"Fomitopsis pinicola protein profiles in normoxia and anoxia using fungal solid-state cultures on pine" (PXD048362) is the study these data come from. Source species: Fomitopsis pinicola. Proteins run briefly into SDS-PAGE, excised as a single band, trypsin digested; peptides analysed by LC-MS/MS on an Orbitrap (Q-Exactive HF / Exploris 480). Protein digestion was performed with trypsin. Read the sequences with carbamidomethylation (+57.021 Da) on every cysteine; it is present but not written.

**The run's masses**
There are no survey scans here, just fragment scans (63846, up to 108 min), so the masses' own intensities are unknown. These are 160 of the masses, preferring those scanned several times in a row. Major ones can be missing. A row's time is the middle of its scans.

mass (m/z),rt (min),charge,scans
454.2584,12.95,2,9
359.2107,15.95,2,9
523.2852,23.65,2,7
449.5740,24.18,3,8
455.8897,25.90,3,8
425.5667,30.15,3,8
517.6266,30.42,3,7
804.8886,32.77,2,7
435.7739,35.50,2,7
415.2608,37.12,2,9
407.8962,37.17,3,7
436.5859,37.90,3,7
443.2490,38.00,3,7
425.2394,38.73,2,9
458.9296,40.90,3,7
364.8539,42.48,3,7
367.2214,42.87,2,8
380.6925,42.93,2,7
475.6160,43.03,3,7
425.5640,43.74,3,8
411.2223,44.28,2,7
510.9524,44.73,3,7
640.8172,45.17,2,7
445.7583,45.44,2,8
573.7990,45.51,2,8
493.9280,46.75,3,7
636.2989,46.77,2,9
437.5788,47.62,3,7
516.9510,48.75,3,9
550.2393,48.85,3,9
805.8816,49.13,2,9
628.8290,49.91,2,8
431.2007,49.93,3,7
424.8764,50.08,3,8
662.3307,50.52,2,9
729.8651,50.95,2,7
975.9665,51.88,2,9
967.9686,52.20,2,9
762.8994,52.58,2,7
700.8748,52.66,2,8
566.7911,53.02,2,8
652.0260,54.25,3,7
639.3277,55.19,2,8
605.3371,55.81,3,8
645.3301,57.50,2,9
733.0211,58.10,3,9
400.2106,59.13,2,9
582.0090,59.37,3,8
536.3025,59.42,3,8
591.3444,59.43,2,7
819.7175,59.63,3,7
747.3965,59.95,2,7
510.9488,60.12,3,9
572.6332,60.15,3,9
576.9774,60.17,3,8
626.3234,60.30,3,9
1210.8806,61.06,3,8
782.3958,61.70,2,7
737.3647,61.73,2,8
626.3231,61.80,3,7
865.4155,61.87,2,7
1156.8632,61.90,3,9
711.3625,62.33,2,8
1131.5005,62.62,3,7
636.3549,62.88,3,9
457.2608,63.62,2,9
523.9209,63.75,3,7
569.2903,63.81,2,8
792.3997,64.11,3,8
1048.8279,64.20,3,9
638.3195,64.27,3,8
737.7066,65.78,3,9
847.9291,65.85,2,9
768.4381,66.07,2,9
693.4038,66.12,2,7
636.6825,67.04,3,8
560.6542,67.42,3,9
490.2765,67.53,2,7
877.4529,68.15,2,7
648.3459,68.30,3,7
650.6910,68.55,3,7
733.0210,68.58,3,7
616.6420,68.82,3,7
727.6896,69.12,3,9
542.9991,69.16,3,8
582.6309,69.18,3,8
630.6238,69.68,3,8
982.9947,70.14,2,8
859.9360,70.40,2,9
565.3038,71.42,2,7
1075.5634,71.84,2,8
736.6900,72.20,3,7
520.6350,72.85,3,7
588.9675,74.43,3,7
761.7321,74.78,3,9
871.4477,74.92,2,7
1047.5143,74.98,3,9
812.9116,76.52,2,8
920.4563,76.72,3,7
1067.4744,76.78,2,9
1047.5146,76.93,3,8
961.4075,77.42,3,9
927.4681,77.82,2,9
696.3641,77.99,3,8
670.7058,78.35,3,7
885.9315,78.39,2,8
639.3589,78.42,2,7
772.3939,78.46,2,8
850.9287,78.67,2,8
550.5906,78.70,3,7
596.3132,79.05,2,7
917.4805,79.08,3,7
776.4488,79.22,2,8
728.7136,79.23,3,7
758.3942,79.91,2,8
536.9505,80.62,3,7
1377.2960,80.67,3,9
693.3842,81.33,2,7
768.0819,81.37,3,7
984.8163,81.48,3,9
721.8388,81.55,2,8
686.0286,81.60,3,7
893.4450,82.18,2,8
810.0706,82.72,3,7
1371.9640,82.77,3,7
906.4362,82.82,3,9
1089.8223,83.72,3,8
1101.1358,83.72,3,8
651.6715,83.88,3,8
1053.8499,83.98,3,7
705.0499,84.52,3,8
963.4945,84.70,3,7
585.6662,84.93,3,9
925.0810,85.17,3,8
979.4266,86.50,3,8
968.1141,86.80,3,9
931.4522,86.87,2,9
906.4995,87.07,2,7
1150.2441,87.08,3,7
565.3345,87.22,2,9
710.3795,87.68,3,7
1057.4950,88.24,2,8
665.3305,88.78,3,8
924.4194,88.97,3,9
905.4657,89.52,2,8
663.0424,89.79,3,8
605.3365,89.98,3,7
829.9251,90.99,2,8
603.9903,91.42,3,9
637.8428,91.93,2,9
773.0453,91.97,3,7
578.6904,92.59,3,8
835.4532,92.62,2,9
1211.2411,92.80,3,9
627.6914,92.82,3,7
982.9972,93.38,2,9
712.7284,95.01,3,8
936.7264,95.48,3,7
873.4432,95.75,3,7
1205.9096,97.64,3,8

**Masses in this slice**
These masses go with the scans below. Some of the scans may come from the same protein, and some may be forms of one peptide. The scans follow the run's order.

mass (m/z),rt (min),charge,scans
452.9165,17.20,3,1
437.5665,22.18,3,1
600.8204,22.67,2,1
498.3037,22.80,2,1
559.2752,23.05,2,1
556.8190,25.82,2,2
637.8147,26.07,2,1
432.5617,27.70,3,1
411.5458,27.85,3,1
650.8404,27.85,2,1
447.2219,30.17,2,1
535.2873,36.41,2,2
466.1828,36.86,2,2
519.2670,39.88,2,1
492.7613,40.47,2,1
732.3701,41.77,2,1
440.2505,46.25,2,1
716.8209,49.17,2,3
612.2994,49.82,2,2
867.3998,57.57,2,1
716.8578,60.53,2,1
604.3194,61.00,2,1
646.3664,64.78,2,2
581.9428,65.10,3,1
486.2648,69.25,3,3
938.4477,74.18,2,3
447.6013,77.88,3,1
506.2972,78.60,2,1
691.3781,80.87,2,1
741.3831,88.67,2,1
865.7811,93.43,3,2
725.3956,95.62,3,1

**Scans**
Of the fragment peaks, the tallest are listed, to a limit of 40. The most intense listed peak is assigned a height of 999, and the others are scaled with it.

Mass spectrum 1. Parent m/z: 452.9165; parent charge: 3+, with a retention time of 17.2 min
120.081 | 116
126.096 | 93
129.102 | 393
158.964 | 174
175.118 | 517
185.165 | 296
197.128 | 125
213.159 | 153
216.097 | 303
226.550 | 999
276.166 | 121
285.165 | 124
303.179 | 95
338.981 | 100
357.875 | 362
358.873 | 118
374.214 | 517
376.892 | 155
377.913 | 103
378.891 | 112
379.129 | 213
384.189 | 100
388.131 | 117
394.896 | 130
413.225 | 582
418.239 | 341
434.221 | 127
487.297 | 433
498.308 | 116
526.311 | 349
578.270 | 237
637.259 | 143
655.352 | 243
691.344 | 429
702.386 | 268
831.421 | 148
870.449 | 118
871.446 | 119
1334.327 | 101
Sequences that fit:
1. RQQLESQIAQR: 0.99
Source protein: Polyadenylate-binding protein (FOMPIDRAFT_1126356, S8E172, Fomitopsis schrenkii)
Peak assignments:
y1: 175.118
b2: 285.165
y2: 303.179
y3: 374.214
b3: 413.225
y4: 487.297
b4: 526.311
b5: 655.352
y6: 702.386
y7: 831.421
b7: 870.449
b7 M+1: 871.446

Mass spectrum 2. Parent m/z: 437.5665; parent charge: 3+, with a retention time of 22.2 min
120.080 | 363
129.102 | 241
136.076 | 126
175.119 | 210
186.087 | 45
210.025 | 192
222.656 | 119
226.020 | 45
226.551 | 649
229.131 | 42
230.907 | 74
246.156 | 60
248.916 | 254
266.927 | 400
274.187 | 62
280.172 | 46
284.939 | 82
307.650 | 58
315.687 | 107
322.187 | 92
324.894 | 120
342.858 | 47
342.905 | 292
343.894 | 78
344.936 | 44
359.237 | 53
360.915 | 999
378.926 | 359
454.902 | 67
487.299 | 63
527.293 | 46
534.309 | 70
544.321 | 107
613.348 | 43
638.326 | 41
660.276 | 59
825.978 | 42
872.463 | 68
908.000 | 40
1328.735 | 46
Sequences that fit:
1. FYKAEGAGQLAR: 0.99
Source protein: Bacterial surface antigen (D15) domain-containing protein (FOMPIDRAFT_1025378, S8DZA4, Fomitopsis schrenkii)
Peak assignments:
imm. F: 120.080
imm. Y: 136.076
y1: 175.119
y2-NH3: 229.131
y2: 246.156
y3: 359.237
y4: 487.299
y5-NH3: 527.293
y5: 544.321
y9: 872.463

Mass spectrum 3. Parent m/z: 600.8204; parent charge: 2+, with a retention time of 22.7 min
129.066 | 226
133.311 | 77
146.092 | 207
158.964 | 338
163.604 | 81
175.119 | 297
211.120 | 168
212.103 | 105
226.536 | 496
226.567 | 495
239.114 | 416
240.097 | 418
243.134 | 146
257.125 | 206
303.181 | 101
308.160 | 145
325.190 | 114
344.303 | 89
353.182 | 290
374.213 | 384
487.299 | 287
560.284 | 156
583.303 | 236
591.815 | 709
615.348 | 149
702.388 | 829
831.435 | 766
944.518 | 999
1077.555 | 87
Against scan 1, the neutral mass is about 156.10 Da lighter. The peaks in common include that scan's y1, y2, y3, y4, y6 and y7. Moved by the same mass: that scan's b3 to 257.125 (b2 here).
Sequences that fit:
1. QQLESQIAQR: 0.99
Source protein: Polyadenylate-binding protein (FOMPIDRAFT_1126356, S8E172, Fomitopsis schrenkii)
Peak assignments:
y1: 175.119
b2-H2O: 239.114
b2-NH3: 240.097
int(LE): 243.134
b2: 257.125
y2: 303.181
b3-NH3: 353.182
y3: 374.213
y4: 487.299
precursor-H2O 2+: 591.815
y6: 702.388
y7: 831.435
y8: 944.518

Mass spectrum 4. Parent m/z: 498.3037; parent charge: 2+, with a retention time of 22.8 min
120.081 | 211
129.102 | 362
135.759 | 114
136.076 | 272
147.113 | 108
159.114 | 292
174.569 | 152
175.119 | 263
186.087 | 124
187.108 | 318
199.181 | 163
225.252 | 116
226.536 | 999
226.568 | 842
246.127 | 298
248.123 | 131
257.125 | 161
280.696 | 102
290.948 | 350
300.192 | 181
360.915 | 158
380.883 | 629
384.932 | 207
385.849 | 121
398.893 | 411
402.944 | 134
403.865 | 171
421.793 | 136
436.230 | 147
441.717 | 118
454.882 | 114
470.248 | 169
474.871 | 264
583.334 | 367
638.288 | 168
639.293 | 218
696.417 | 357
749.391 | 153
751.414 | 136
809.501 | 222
Sequences that fit:
1. SVIILHSAR: 0.99
Source protein: Cytochrome P450 (FOMPIDRAFT_85043, S8FI31, Fomitopsis schrenkii)
Peak assignments:
a2: 159.114
y1: 175.119
b2: 187.108
b3: 300.192
y4: 470.248
y5: 583.334
y6: 696.417
y7: 809.501

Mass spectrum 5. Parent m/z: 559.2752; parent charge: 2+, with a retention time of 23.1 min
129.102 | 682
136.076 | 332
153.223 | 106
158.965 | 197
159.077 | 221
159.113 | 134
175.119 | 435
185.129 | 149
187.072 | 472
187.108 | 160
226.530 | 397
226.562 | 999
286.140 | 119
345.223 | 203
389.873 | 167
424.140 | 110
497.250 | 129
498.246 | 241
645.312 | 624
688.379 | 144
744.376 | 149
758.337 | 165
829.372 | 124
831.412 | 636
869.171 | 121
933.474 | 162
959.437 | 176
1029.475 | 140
Sequences that fit:
1. GEVSVFGHER at M+1: 0.99
Source protein: Bacterial surface antigen (D15) domain-containing protein (FOMPIDRAFT_1025378, S8DZA4, Fomitopsis schrenkii)
Peak assignments:
a2: 159.077
y1: 175.119
b2: 187.072
b3: 286.140
y4: 498.246
y5: 645.312
y6: 744.376
y7: 831.412

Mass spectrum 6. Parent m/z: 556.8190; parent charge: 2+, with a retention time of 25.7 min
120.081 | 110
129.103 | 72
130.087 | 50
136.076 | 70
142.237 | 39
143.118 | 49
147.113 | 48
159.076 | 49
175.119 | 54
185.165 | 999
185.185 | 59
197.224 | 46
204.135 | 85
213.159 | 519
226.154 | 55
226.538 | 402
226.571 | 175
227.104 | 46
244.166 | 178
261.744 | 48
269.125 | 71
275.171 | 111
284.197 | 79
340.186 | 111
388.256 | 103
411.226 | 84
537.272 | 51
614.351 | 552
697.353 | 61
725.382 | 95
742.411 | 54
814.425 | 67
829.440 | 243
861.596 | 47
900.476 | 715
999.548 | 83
Sequences that fit:
1. IVASQPELAGK: 0.99
Source protein: Polyadenylate-binding protein (FOMPIDRAFT_1126356, S8E172, Fomitopsis schrenkii)
Peak assignments:
y1-H2O: 129.103
y1-NH3: 130.087
y1: 147.113
int(AS): 159.076
a2: 185.165
y2: 204.135
b2: 213.159
int(PE): 227.104
y3: 275.171
b3: 284.197
int(PEL): 340.186
y4: 388.256
int(PELA): 411.226
y6: 614.351
b7: 725.382
y7: 742.411
y8: 829.440
y9: 900.476
y10: 999.548

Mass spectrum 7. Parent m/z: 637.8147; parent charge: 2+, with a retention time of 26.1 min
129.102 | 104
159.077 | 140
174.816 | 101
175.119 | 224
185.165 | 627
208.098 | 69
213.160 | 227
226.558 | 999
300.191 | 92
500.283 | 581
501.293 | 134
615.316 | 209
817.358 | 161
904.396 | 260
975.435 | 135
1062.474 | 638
Sequences that fit:
1. VLSASSDDPVER: 0.99
Source protein: CNNM transmembrane domain-containing protein (FOMPIDRAFT_1163886, S8E8J1, Fomitopsis schrenkii)
Peak assignments:
int(SA): 159.077
y1: 175.119
a2: 185.165
b2: 213.160
b3: 300.191
y4: 500.283
y5: 615.316
y7: 817.358
y8: 904.396
y9: 975.435
y10: 1062.474

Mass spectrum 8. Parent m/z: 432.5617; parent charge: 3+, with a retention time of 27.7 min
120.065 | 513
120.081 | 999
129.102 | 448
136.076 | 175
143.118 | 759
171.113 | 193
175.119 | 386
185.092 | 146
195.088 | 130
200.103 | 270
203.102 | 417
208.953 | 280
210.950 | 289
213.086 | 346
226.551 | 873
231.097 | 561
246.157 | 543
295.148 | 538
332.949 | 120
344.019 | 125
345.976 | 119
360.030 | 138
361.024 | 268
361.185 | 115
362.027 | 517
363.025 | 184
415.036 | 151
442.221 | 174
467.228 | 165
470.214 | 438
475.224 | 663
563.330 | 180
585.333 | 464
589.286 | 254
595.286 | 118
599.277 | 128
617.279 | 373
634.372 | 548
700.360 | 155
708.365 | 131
Sequences that fit:
1. LSHELAGLGGDAR: 0.90
Source protein: Bacterial surface antigen (D15) domain-containing protein (FOMPIDRAFT_1025378, S8DZA4, Fomitopsis schrenkii)
Peak assignments:
y1: 175.119
y2: 246.157
y3: 361.185
b4: 467.228
y5: 475.224
b7: 708.365

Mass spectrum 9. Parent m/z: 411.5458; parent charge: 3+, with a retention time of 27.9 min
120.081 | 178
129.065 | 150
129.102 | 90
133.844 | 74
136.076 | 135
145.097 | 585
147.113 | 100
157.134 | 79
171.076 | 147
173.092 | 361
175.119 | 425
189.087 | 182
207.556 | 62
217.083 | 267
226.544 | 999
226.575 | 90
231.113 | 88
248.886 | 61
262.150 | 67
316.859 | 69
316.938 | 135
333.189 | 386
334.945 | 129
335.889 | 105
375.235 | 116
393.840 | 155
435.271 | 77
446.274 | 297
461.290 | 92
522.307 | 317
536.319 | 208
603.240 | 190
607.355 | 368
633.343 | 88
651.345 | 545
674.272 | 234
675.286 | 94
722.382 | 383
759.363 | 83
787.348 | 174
Sequences that fit:
1. DTRDDALLGTR: 0.99
Source protein: Bacterial surface antigen (D15) domain-containing protein (FOMPIDRAFT_1025378, S8DZA4, Fomitopsis schrenkii)
Peak assignments:
y1: 175.119
a2: 189.087
b2: 217.083
y3: 333.189
y4: 446.274
b5: 603.240
b6: 674.272
a7: 759.363
b7: 787.348
Further peaks fit a co-eluting peptide: TAEFLSR, charge 2, m/z 412.22; its peaks: b2 173.092, y2 262.150, y3 375.235, y4 522.307, y5 651.345, y6 722.382

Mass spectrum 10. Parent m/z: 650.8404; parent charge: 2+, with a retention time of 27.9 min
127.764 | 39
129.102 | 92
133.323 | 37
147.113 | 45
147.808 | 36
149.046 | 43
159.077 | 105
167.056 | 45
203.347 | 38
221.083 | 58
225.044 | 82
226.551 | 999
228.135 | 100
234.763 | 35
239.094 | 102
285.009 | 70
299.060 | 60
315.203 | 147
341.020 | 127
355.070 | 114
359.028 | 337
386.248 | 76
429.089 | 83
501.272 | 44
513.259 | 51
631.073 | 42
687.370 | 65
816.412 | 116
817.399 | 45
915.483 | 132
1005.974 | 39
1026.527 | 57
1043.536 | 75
Sequences that fit:
1. TGVQVESVDAPAK: 0.99
Source protein: Rieske domain-containing protein (FOMPIDRAFT_1110795, S8ES04, Fomitopsis schrenkii)
Peak assignments:
y1-H2O: 129.102
y1: 147.113
b2: 159.077
y3: 315.203
y5: 501.272
y7: 687.370
y8: 816.412
y9: 915.483
y10: 1043.536

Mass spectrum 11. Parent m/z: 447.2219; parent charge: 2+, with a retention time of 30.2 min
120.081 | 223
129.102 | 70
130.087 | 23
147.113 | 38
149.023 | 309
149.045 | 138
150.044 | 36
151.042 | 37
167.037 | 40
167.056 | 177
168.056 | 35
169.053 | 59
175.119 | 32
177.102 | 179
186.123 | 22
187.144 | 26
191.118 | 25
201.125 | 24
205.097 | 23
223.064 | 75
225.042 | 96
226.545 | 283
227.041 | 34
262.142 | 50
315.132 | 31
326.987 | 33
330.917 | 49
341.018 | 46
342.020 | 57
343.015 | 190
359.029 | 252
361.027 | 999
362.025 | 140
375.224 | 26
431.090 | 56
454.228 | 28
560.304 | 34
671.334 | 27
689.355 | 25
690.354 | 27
Sequences that fit:
1. GFENALDK: 0.99
Source protein: Rieske domain-containing protein (FOMPIDRAFT_1110795, S8ES04, Fomitopsis schrenkii)
Peak assignments:
imm. F: 120.081
y1-H2O: 129.102
y1-NH3: 130.087
y1: 147.113
a2: 177.102
b2: 205.097
y2: 262.142
y3: 375.224
y5: 560.304
y6-H2O: 671.334

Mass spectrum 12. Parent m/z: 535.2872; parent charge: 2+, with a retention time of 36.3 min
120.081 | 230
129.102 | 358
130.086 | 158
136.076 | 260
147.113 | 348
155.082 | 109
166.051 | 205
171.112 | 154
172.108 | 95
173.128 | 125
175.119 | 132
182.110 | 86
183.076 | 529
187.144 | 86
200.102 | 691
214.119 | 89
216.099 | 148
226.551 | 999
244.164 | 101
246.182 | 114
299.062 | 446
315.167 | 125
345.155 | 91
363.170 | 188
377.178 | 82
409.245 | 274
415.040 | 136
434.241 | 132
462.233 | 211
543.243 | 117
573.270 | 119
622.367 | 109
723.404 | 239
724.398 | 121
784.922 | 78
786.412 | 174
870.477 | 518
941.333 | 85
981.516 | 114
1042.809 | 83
Sequences that fit:
1. AQFTNVYVK: 0.99
Source protein: Polyadenylate-binding protein (FOMPIDRAFT_1126356, S8E172, Fomitopsis schrenkii)
Peak assignments:
imm. F: 120.081
y1-H2O: 129.102
y1-NH3: 130.086
imm. Y: 136.076
y1: 147.113
a2: 172.108
b2-NH3: 183.076
b2: 200.102
int(NV): 214.119
int(TN): 216.099
y2: 246.182
int(TNV): 315.167
y3: 409.245
int(FTNV): 462.233
y5: 622.367
y6: 723.404
y7: 870.477
y8-NH3: 981.516

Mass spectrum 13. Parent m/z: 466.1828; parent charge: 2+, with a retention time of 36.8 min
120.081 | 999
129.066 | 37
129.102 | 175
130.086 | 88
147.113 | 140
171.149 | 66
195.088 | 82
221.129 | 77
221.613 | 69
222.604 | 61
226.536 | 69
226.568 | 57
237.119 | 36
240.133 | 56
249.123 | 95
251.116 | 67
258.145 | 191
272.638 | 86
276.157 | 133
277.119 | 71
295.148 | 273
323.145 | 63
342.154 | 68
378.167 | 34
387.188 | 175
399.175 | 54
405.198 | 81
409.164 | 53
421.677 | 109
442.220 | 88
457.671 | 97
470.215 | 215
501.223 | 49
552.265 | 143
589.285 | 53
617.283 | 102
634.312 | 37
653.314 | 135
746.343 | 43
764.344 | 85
Sequences that fit:
1. GHDGCEEK: 0.70
2. something unlisted: 0.30
Source protein: Uncharacterized protein (FOMPIDRAFT_1054594, S8DUR0, Fomitopsis schrenkii), if the peptide is right
Peak assignments:
y1-H2O: 129.102
y1-NH3: 130.086
y1: 147.113
b2: 195.088
y2-H2O: 258.145
y2: 276.157
y3-H2O: 387.188
y3: 405.198
precursor-NH3 2+: 457.671
Further peaks fit a co-eluting peptide: FGHGAFQTFEEK, charge 3, m/z 466.55; its peaks: b3 342.154, b4 399.175, b5 470.215, y4 552.265, b6 617.283, y5 653.314

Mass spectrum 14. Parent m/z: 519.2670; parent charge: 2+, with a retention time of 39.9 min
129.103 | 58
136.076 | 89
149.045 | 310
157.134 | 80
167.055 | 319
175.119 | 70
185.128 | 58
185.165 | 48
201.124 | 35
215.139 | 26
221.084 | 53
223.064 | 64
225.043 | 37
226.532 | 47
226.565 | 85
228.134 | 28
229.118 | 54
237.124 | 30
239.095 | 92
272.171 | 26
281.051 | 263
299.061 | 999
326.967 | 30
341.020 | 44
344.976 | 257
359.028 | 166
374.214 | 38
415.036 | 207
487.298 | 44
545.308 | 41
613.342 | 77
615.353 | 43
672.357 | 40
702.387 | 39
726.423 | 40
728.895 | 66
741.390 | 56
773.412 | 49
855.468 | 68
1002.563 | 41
Sequences that fit:
1. YTDIAGLER: 0.90
Source protein: Uncharacterized protein (FOMPIDRAFT_1028525, S8EF70, Fomitopsis schrenkii)
Peak assignments:
imm. Y: 136.076
y1: 175.119
a2: 237.124
y5: 545.308
y7: 773.412

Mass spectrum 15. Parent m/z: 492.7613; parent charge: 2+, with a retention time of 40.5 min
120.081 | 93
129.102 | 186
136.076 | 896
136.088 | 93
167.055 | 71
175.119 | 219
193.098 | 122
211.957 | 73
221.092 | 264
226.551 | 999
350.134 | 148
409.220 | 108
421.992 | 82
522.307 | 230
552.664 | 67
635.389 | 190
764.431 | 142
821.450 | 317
Sequences that fit:
1. YGEIIYAR: 0.99
Source protein: Cytochrome P450 (FOMPIDRAFT_85043, S8FI31, Fomitopsis schrenkii)
Peak assignments:
imm. Y: 136.076
y1: 175.119
a2: 193.098
b2: 221.092
b3: 350.134
y3: 409.220
y4: 522.307
y5: 635.389
y6: 764.431
y7: 821.450

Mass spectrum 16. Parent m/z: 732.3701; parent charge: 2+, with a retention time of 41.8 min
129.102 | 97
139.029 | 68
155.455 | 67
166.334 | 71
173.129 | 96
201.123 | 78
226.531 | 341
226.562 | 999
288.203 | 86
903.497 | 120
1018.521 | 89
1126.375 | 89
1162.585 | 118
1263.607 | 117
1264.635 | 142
Sequences that fit:
1. VTTGSDSNALTELR: 0.90
Source protein: Pali-domain-containing protein (FOMPIDRAFT_1164131, S8E7D2, Fomitopsis schrenkii)
Peak assignments:
a2: 173.129
b2: 201.123
y2: 288.203
y8: 903.497
y9: 1018.521
y11: 1162.585
y12: 1263.607

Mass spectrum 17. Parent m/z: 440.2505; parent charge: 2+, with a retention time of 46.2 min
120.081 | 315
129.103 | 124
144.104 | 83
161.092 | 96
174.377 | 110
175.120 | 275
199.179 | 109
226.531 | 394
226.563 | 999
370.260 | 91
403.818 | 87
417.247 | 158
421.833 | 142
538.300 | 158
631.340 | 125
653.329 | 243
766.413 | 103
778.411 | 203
Sequences that fit:
1. LLDSIYR: 0.90
Source protein: GmrSD restriction endonucleases N-terminal domain-containing protein (DAEQUDRAFT_728072, A0A165PIT6, Daedalea quercina)
Peak assignments:
y1: 175.120
a2: 199.179
y4: 538.300
y5: 653.329
y6: 766.413

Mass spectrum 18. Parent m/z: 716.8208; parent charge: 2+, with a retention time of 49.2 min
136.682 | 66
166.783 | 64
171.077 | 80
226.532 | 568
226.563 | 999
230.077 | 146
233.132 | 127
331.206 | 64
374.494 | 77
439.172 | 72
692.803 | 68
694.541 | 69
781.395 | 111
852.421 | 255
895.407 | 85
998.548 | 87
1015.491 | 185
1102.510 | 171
Sequences that fit:
1. DNTSYASSFEGVR: 0.99
Source protein: Bacterial surface antigen (D15) domain-containing protein (FOMPIDRAFT_1025378, S8DZA4, Fomitopsis schrenkii)
Peak assignments:
b2: 230.077
y3: 331.206
y7: 781.395
y8: 852.421
y9: 1015.491
y10: 1102.510

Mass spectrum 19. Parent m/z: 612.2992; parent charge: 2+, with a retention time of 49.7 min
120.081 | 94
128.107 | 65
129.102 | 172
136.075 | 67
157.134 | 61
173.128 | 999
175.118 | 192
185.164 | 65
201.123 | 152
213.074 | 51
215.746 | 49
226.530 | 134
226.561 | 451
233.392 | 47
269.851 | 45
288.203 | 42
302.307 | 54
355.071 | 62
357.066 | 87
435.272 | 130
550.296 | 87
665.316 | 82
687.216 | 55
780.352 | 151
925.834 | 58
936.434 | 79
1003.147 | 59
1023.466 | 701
Sequences that fit:
1. TVSGVDDDFIR: 0.99
Source protein: Cytochrome P450 (FOMPIDRAFT_85043, S8FI31, Fomitopsis schrenkii)
Peak assignments:
imm. F: 120.081
a2: 173.128
y1: 175.118
b2: 201.123
y2: 288.203
y3: 435.272
y4: 550.296
y5: 665.316
y6: 780.352
y8: 936.434
y9: 1023.466

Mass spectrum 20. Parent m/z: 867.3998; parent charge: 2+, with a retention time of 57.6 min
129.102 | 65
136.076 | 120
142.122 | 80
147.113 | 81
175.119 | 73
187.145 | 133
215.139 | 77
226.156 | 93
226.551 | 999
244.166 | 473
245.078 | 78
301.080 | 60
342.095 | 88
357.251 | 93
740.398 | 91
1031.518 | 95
Sequences that fit:
1. LTEDDEYQGYYIPK: 0.90
Source protein: Cytochrome P450 (FOMPIDRAFT_85043, S8FI31, Fomitopsis schrenkii)
Peak assignments:
y1-H2O: 129.102
imm. Y: 136.076
y1: 147.113
a2: 187.145
b2: 215.139
y2-H2O: 226.156
y2: 244.166
int(ED): 245.078
y3: 357.251
y6: 740.398
y8: 1031.518

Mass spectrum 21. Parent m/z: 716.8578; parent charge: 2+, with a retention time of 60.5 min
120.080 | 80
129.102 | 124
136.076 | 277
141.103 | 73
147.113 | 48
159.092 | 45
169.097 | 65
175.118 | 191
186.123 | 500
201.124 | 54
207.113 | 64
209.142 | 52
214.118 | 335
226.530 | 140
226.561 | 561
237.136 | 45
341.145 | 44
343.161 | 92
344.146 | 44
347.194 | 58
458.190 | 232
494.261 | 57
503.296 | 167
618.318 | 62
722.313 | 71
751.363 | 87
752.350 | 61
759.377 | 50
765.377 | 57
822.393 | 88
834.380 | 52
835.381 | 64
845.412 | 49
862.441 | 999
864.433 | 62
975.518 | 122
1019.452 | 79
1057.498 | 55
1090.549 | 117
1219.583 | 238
Sequences that fit:
1. NVEDIPFDTVQR: 0.99
Source protein: Cytochrome P450 (FOMPIDRAFT_85043, S8FI31, Fomitopsis schrenkii)
Peak assignments:
imm. F: 120.080
y1: 175.118
a2: 186.123
int(TV): 201.124
b2: 214.118
b3: 343.161
int(VED): 344.146
b4: 458.190
y4: 503.296
y5: 618.318
y6: 765.377
y7-NH3: 845.412
y7: 862.441
y8: 975.518
y9: 1090.549
y10: 1219.583

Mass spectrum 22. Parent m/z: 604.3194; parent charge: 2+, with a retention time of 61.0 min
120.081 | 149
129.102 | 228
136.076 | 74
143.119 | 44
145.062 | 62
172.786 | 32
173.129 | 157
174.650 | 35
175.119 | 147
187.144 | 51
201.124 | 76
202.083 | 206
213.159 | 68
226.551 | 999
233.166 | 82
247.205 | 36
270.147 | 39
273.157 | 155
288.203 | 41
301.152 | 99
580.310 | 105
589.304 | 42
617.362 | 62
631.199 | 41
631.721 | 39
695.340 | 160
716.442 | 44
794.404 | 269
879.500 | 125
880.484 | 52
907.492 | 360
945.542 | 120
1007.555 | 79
Sequences that fit:
1. SGGVLVDEYLR: 0.99
Source protein: Rieske domain-containing protein (FOMPIDRAFT_1110795, S8ES04, Fomitopsis schrenkii)
Peak assignments:
imm. Y: 136.076
b2: 145.062
y1: 175.119
b3: 202.083
a4: 273.157
y2: 288.203
b4: 301.152
y4: 580.310
y5: 695.340
y6: 794.404
y7: 907.492

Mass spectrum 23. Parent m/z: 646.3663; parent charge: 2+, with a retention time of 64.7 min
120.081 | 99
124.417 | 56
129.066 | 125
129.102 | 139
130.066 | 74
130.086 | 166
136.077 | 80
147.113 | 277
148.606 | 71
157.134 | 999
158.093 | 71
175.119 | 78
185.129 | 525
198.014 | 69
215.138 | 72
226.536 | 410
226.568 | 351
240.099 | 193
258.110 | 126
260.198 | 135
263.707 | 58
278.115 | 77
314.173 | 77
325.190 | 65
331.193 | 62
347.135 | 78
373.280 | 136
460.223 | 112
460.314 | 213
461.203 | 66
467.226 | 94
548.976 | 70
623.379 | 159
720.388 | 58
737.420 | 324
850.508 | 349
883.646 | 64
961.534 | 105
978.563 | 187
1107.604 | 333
Sequences that fit:
1. ALEQLNYSLIK: 0.99
Source protein: Polyadenylate-binding protein (FOMPIDRAFT_1126356, S8E172, Fomitopsis schrenkii)
Peak assignments:
y1-H2O: 129.102
y1-NH3: 130.086
imm. Y: 136.077
y1: 147.113
a2: 157.134
b2: 185.129
int(EQ-H2O): 240.099
int(EQ): 258.110
y2: 260.198
int(NY): 278.115
b3: 314.173
y3: 373.280
y4: 460.314
y5: 623.379
y6-NH3: 720.388
y6: 737.420
y7: 850.508
y8-NH3: 961.534
y8: 978.563
y9: 1107.604

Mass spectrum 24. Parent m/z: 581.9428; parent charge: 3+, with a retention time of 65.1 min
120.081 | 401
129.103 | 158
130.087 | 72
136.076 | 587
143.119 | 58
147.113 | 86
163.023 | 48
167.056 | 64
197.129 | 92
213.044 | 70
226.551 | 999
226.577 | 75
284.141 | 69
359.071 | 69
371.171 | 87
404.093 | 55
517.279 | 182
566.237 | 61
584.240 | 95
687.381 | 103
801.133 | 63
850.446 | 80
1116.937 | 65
Sequences that fit:
1. SSHSNAYFYGLPWSK: 0.90
Source protein: CAAX prenyl protease (FOMPIDRAFT_1150347, S8FEW6, Fomitopsis schrenkii)
Peak assignments:
imm. F: 120.081
y1-H2O: 129.103
y1-NH3: 130.087
imm. Y: 136.076
y1: 147.113
int(PW): 284.141
int(PWS): 371.171
y4: 517.279
b6-H2O: 566.237
b6: 584.240
y6: 687.381
y7: 850.446

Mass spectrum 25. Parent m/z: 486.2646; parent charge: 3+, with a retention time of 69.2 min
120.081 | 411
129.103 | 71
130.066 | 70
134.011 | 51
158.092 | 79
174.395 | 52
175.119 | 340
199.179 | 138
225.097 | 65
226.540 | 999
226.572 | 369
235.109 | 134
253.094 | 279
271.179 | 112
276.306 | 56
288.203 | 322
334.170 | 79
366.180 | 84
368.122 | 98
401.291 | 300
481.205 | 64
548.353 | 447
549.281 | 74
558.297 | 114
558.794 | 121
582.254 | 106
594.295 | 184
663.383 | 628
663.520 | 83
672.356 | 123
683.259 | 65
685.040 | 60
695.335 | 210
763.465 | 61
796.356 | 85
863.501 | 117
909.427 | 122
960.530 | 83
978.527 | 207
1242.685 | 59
Sequences that fit:
1. ILDHDTVDFILR: 0.99
Source protein: CNNM transmembrane domain-containing protein (FOMPIDRAFT_1163886, S8E8J1, Fomitopsis schrenkii)
Peak assignments:
imm. F: 120.081
y1-NH3: 158.092
y1: 175.119
a2: 199.179
int(DH-CO): 225.097
int(DH): 253.094
y2-NH3: 271.179
y2: 288.203
int(LDH): 366.180
int(DHD): 368.122
y3: 401.291
int(LDHD): 481.205
y4: 548.353
y9 2+: 558.297
y9 2+ M+1: 558.794
b5: 594.295
y5: 663.383
y11 2+: 672.356
b6: 695.335
y7: 863.501
b8: 909.427
y8-H2O: 960.530
y8: 978.527

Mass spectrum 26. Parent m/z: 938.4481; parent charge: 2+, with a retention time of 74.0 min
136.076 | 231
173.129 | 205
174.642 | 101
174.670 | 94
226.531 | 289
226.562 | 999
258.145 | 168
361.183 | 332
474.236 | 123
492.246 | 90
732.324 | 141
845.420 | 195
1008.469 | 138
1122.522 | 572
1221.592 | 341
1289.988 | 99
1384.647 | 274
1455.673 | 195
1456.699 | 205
Sequences that fit:
1. SLGYAYVNYLNAADGER: 0.99
Source protein: Polyadenylate-binding protein (FOMPIDRAFT_1126356, S8E172, Fomitopsis schrenkii)
Peak assignments:
imm. Y: 136.076
a2: 173.129
b3: 258.145
y3: 361.183
b5-H2O: 474.236
b5: 492.246
y7: 732.324
y8: 845.420
y9: 1008.469
y10: 1122.522
y11: 1221.592
y12: 1384.647
y13: 1455.673

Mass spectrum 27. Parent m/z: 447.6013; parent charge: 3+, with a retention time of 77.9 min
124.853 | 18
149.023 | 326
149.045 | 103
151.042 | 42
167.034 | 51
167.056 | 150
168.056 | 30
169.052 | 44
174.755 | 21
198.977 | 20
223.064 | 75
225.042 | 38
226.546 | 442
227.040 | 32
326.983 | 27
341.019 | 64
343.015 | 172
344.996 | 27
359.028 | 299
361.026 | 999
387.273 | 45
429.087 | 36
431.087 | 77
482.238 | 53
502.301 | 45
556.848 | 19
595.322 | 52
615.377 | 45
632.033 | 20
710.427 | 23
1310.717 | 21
Sequences that fit:
1. EVDRLLLDLVR: 0.90
Source protein: Cytochrome P450 (FOMPIDRAFT_85043, S8FI31, Fomitopsis schrenkii)
Peak assignments:
y3: 387.273
b4-H2O: 482.238
y4: 502.301
y9 2+: 556.848
b5-H2O: 595.322
y5: 615.377

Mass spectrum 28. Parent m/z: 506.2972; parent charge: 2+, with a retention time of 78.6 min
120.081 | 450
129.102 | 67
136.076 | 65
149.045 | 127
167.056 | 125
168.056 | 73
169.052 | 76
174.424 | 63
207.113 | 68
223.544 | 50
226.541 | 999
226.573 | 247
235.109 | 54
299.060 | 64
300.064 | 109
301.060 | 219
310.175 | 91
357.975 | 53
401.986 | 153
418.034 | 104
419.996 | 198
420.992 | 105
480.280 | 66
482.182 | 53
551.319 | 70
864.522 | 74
Sequences that fit:
1. FSLLAGLYK: 0.99
Source protein: CAAX prenyl protease (FOMPIDRAFT_1150347, S8FEW6, Fomitopsis schrenkii)
Peak assignments:
imm. F: 120.081
y1-H2O: 129.102
imm. Y: 136.076
a2: 207.113
b2: 235.109
y2: 310.175
y4: 480.280
y5: 551.319
y8: 864.522

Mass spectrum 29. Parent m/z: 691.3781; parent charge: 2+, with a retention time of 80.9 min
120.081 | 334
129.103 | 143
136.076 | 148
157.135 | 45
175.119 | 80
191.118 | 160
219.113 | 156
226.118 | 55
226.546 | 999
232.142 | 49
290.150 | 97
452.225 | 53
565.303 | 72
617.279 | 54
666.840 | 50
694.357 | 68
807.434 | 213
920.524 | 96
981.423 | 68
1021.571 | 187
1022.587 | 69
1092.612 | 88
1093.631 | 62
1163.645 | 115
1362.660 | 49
Sequences that fit:
1. FAAATILEIGYGR: 0.99
Source protein: Cytochrome P450 (FOMPIDRAFT_85043, S8FI31, Fomitopsis schrenkii)
Peak assignments:
imm. F: 120.081
imm. Y: 136.076
y1: 175.119
a2: 191.118
b2: 219.113
y2: 232.142
b3: 290.150
y4: 452.225
y5: 565.303
y6: 694.357
y7: 807.434
y8: 920.524
y9: 1021.571
y10: 1092.612
y11: 1163.645

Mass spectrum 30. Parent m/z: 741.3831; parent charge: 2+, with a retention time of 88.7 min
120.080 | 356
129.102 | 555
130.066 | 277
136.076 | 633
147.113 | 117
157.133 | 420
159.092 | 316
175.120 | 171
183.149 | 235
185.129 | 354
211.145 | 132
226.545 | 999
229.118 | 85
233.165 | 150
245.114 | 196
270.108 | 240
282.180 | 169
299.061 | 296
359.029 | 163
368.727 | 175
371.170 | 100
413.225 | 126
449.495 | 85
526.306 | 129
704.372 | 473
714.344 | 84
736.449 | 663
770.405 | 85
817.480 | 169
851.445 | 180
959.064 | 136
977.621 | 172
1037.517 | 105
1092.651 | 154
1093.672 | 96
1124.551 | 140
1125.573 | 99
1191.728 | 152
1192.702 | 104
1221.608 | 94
Sequences that fit:
1. FLPSWFPGAGFQK: 0.99
Source protein: Cytochrome P450 (FOMPIDRAFT_85043, S8FI31, Fomitopsis schrenkii)
Peak assignments:
imm. F: 120.080
y1-H2O: 129.102
y1: 147.113
imm. W: 159.092
a2: 233.165
int(PSW): 371.170
y7: 704.372
y8: 851.445
y9: 1037.517
y10: 1124.551
y11: 1221.608

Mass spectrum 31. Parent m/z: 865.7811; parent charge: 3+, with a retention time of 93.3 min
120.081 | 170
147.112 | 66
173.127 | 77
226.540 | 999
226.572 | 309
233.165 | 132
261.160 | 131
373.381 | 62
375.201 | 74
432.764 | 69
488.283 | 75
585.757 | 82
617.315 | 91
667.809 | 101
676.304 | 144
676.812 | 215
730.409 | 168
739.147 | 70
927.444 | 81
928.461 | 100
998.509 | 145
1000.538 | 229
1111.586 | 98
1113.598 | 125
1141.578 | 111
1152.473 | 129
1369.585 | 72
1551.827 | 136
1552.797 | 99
Sequences that fit:
1. QGEEPLRDDEISILNGVLELNNK: 0.90
Source protein: CNNM transmembrane domain-containing protein (FOMPIDRAFT_1163886, S8E8J1, Fomitopsis schrenkii)
Peak assignments:
y1: 147.112
y2: 261.160
y3: 375.201
y4: 488.283
y5: 617.315
b12-H2O 2+: 676.304
b12-NH3 2+: 676.812
y6: 730.409
y9: 1000.538
b10-NH3: 1152.473

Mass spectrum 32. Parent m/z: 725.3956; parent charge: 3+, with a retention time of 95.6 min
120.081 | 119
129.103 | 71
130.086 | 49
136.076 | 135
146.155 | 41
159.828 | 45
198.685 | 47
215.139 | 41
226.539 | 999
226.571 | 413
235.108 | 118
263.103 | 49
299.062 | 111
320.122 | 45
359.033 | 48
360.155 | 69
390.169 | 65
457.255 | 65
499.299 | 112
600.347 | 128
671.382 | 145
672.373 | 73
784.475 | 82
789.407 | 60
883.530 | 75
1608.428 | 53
Sequences that fit:
1. LTDGTTVPYETLVLATGGLPR: 0.90
Source protein: Rieske domain-containing protein (FOMPIDRAFT_1110795, S8ES04, Fomitopsis schrenkii)
Peak assignments:
imm. Y: 136.076
b2: 215.139
int(PYE): 390.169
y5: 499.299
y6: 600.347
y7: 671.382
y8: 784.475
y9: 883.530

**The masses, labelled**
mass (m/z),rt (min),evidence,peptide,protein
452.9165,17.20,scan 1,RQQLESQIAQR,Polyadenylate-binding protein (S8E172)
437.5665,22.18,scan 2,FYKAEGAGQLAR,Bacterial surface antigen (D15) domain-containing protein (S8DZA4)
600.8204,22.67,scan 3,QQLESQIAQR,Polyadenylate-binding protein (S8E172)
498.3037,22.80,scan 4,SVIILHSAR,Cytochrome P450 (S8FI31)
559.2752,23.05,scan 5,GEVSVFGHER at M+1,Bacterial surface antigen (D15) domain-containing protein (S8DZA4)
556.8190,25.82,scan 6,IVASQPELAGK,Polyadenylate-binding protein (S8E172)
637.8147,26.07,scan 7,VLSASSDDPVER,CNNM transmembrane domain-containing protein (S8E8J1)
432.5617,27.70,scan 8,LSHELAGLGGDAR,Bacterial surface antigen (D15) domain-containing protein (S8DZA4)
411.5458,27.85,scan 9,DTRDDALLGTR,Bacterial surface antigen (D15) domain-containing protein (S8DZA4)
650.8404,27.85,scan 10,TGVQVESVDAPAK,Rieske domain-containing protein (S8ES04)
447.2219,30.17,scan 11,GFENALDK,Rieske domain-containing protein (S8ES04)
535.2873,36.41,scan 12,AQFTNVYVK,Polyadenylate-binding protein (S8E172)
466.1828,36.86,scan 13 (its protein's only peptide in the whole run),GHDGCEEK (uncertain),"Uncharacterized protein (S8DUR0), if the peptide is right (rests on one peptide)"
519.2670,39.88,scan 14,YTDIAGLER,Uncharacterized protein (S8EF70)
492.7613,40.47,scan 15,YGEIIYAR,Cytochrome P450 (S8FI31)
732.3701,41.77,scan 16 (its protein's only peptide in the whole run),VTTGSDSNALTELR,Pali-domain-containing protein (S8E7D2) (rests on one peptide)
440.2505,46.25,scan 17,LLDSIYR,GmrSD restriction endonucleases N-terminal domain-containing protein (A0A165PIT6)
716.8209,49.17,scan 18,DNTSYASSFEGVR,Bacterial surface antigen (D15) domain-containing protein (S8DZA4)
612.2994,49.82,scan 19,TVSGVDDDFIR,Cytochrome P450 (S8FI31)
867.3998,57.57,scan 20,LTEDDEYQGYYIPK,Cytochrome P450 (S8FI31)
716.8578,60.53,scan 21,NVEDIPFDTVQR,Cytochrome P450 (S8FI31)
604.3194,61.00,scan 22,SGGVLVDEYLR,Rieske domain-containing protein (S8ES04)
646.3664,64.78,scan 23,ALEQLNYSLIK,Polyadenylate-binding protein (S8E172)
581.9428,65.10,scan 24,SSHSNAYFYGLPWSK,CAAX prenyl protease (S8FEW6)
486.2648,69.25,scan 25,ILDHDTVDFILR,CNNM transmembrane domain-containing protein (S8E8J1)
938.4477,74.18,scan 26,SLGYAYVNYLNAADGER,Polyadenylate-binding protein (S8E172)
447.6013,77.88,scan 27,EVDRLLLDLVR,Cytochrome P450 (S8FI31)
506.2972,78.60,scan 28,FSLLAGLYK,CAAX prenyl protease (S8FEW6)
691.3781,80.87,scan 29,FAAATILEIGYGR,Cytochrome P450 (S8FI31)
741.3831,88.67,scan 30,FLPSWFPGAGFQK,Cytochrome P450 (S8FI31)
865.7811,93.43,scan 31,QGEEPLRDDEISILNGVLELNNK,CNNM transmembrane domain-containing protein (S8E8J1)
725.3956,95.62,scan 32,LTDGTTVPYETLVLATGGLPR,Rieske domain-containing protein (S8ES04)

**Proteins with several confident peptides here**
- Scans 1, 3, 6, 12, 23 and 26: 6 peptides of Polyadenylate-binding protein (FOMPIDRAFT_1126356, S8E172, Fomitopsis schrenkii). These scans cover residues 46-73, 184-192, 372-382 and 576-586 of its 632 residues.
- Scans 2, 5, 8, 9 and 18: 5 peptides of Bacterial surface antigen (D15) domain-containing protein (FOMPIDRAFT_1025378, S8DZA4, Fomitopsis schrenkii). These scans cover residues 236-258, 315-325 and 331-355 of its 512 residues.
- Scans 4, 15, 19, 20, 21, 27, 29 and 30: 8 peptides of Cytochrome P450 (FOMPIDRAFT_85043, S8FI31, Fomitopsis schrenkii). These scans cover residues 65-72, 77-85, 153-163, 175-198, 228-240, 251-262 and 378-391 of its 525 residues.
- Scans 7, 25 and 31: 3 peptides of CNNM transmembrane domain-containing protein (FOMPIDRAFT_1163886, S8E8J1, Fomitopsis schrenkii). These scans cover residues 76-87, 209-231 and 251-262 of its 486 residues.
- Scans 10, 11, 22 and 32: 4 peptides of Rieske domain-containing protein (FOMPIDRAFT_1110795, S8ES04, Fomitopsis schrenkii). These scans cover residues 202-214, 218-238 and 387-405 of its 556 residues.
- Scans 24 and 28: 2 peptides of CAAX prenyl protease (FOMPIDRAFT_1150347, S8FEW6, Fomitopsis schrenkii). These scans cover residues 82-90 and 266-280 of its 465 residues.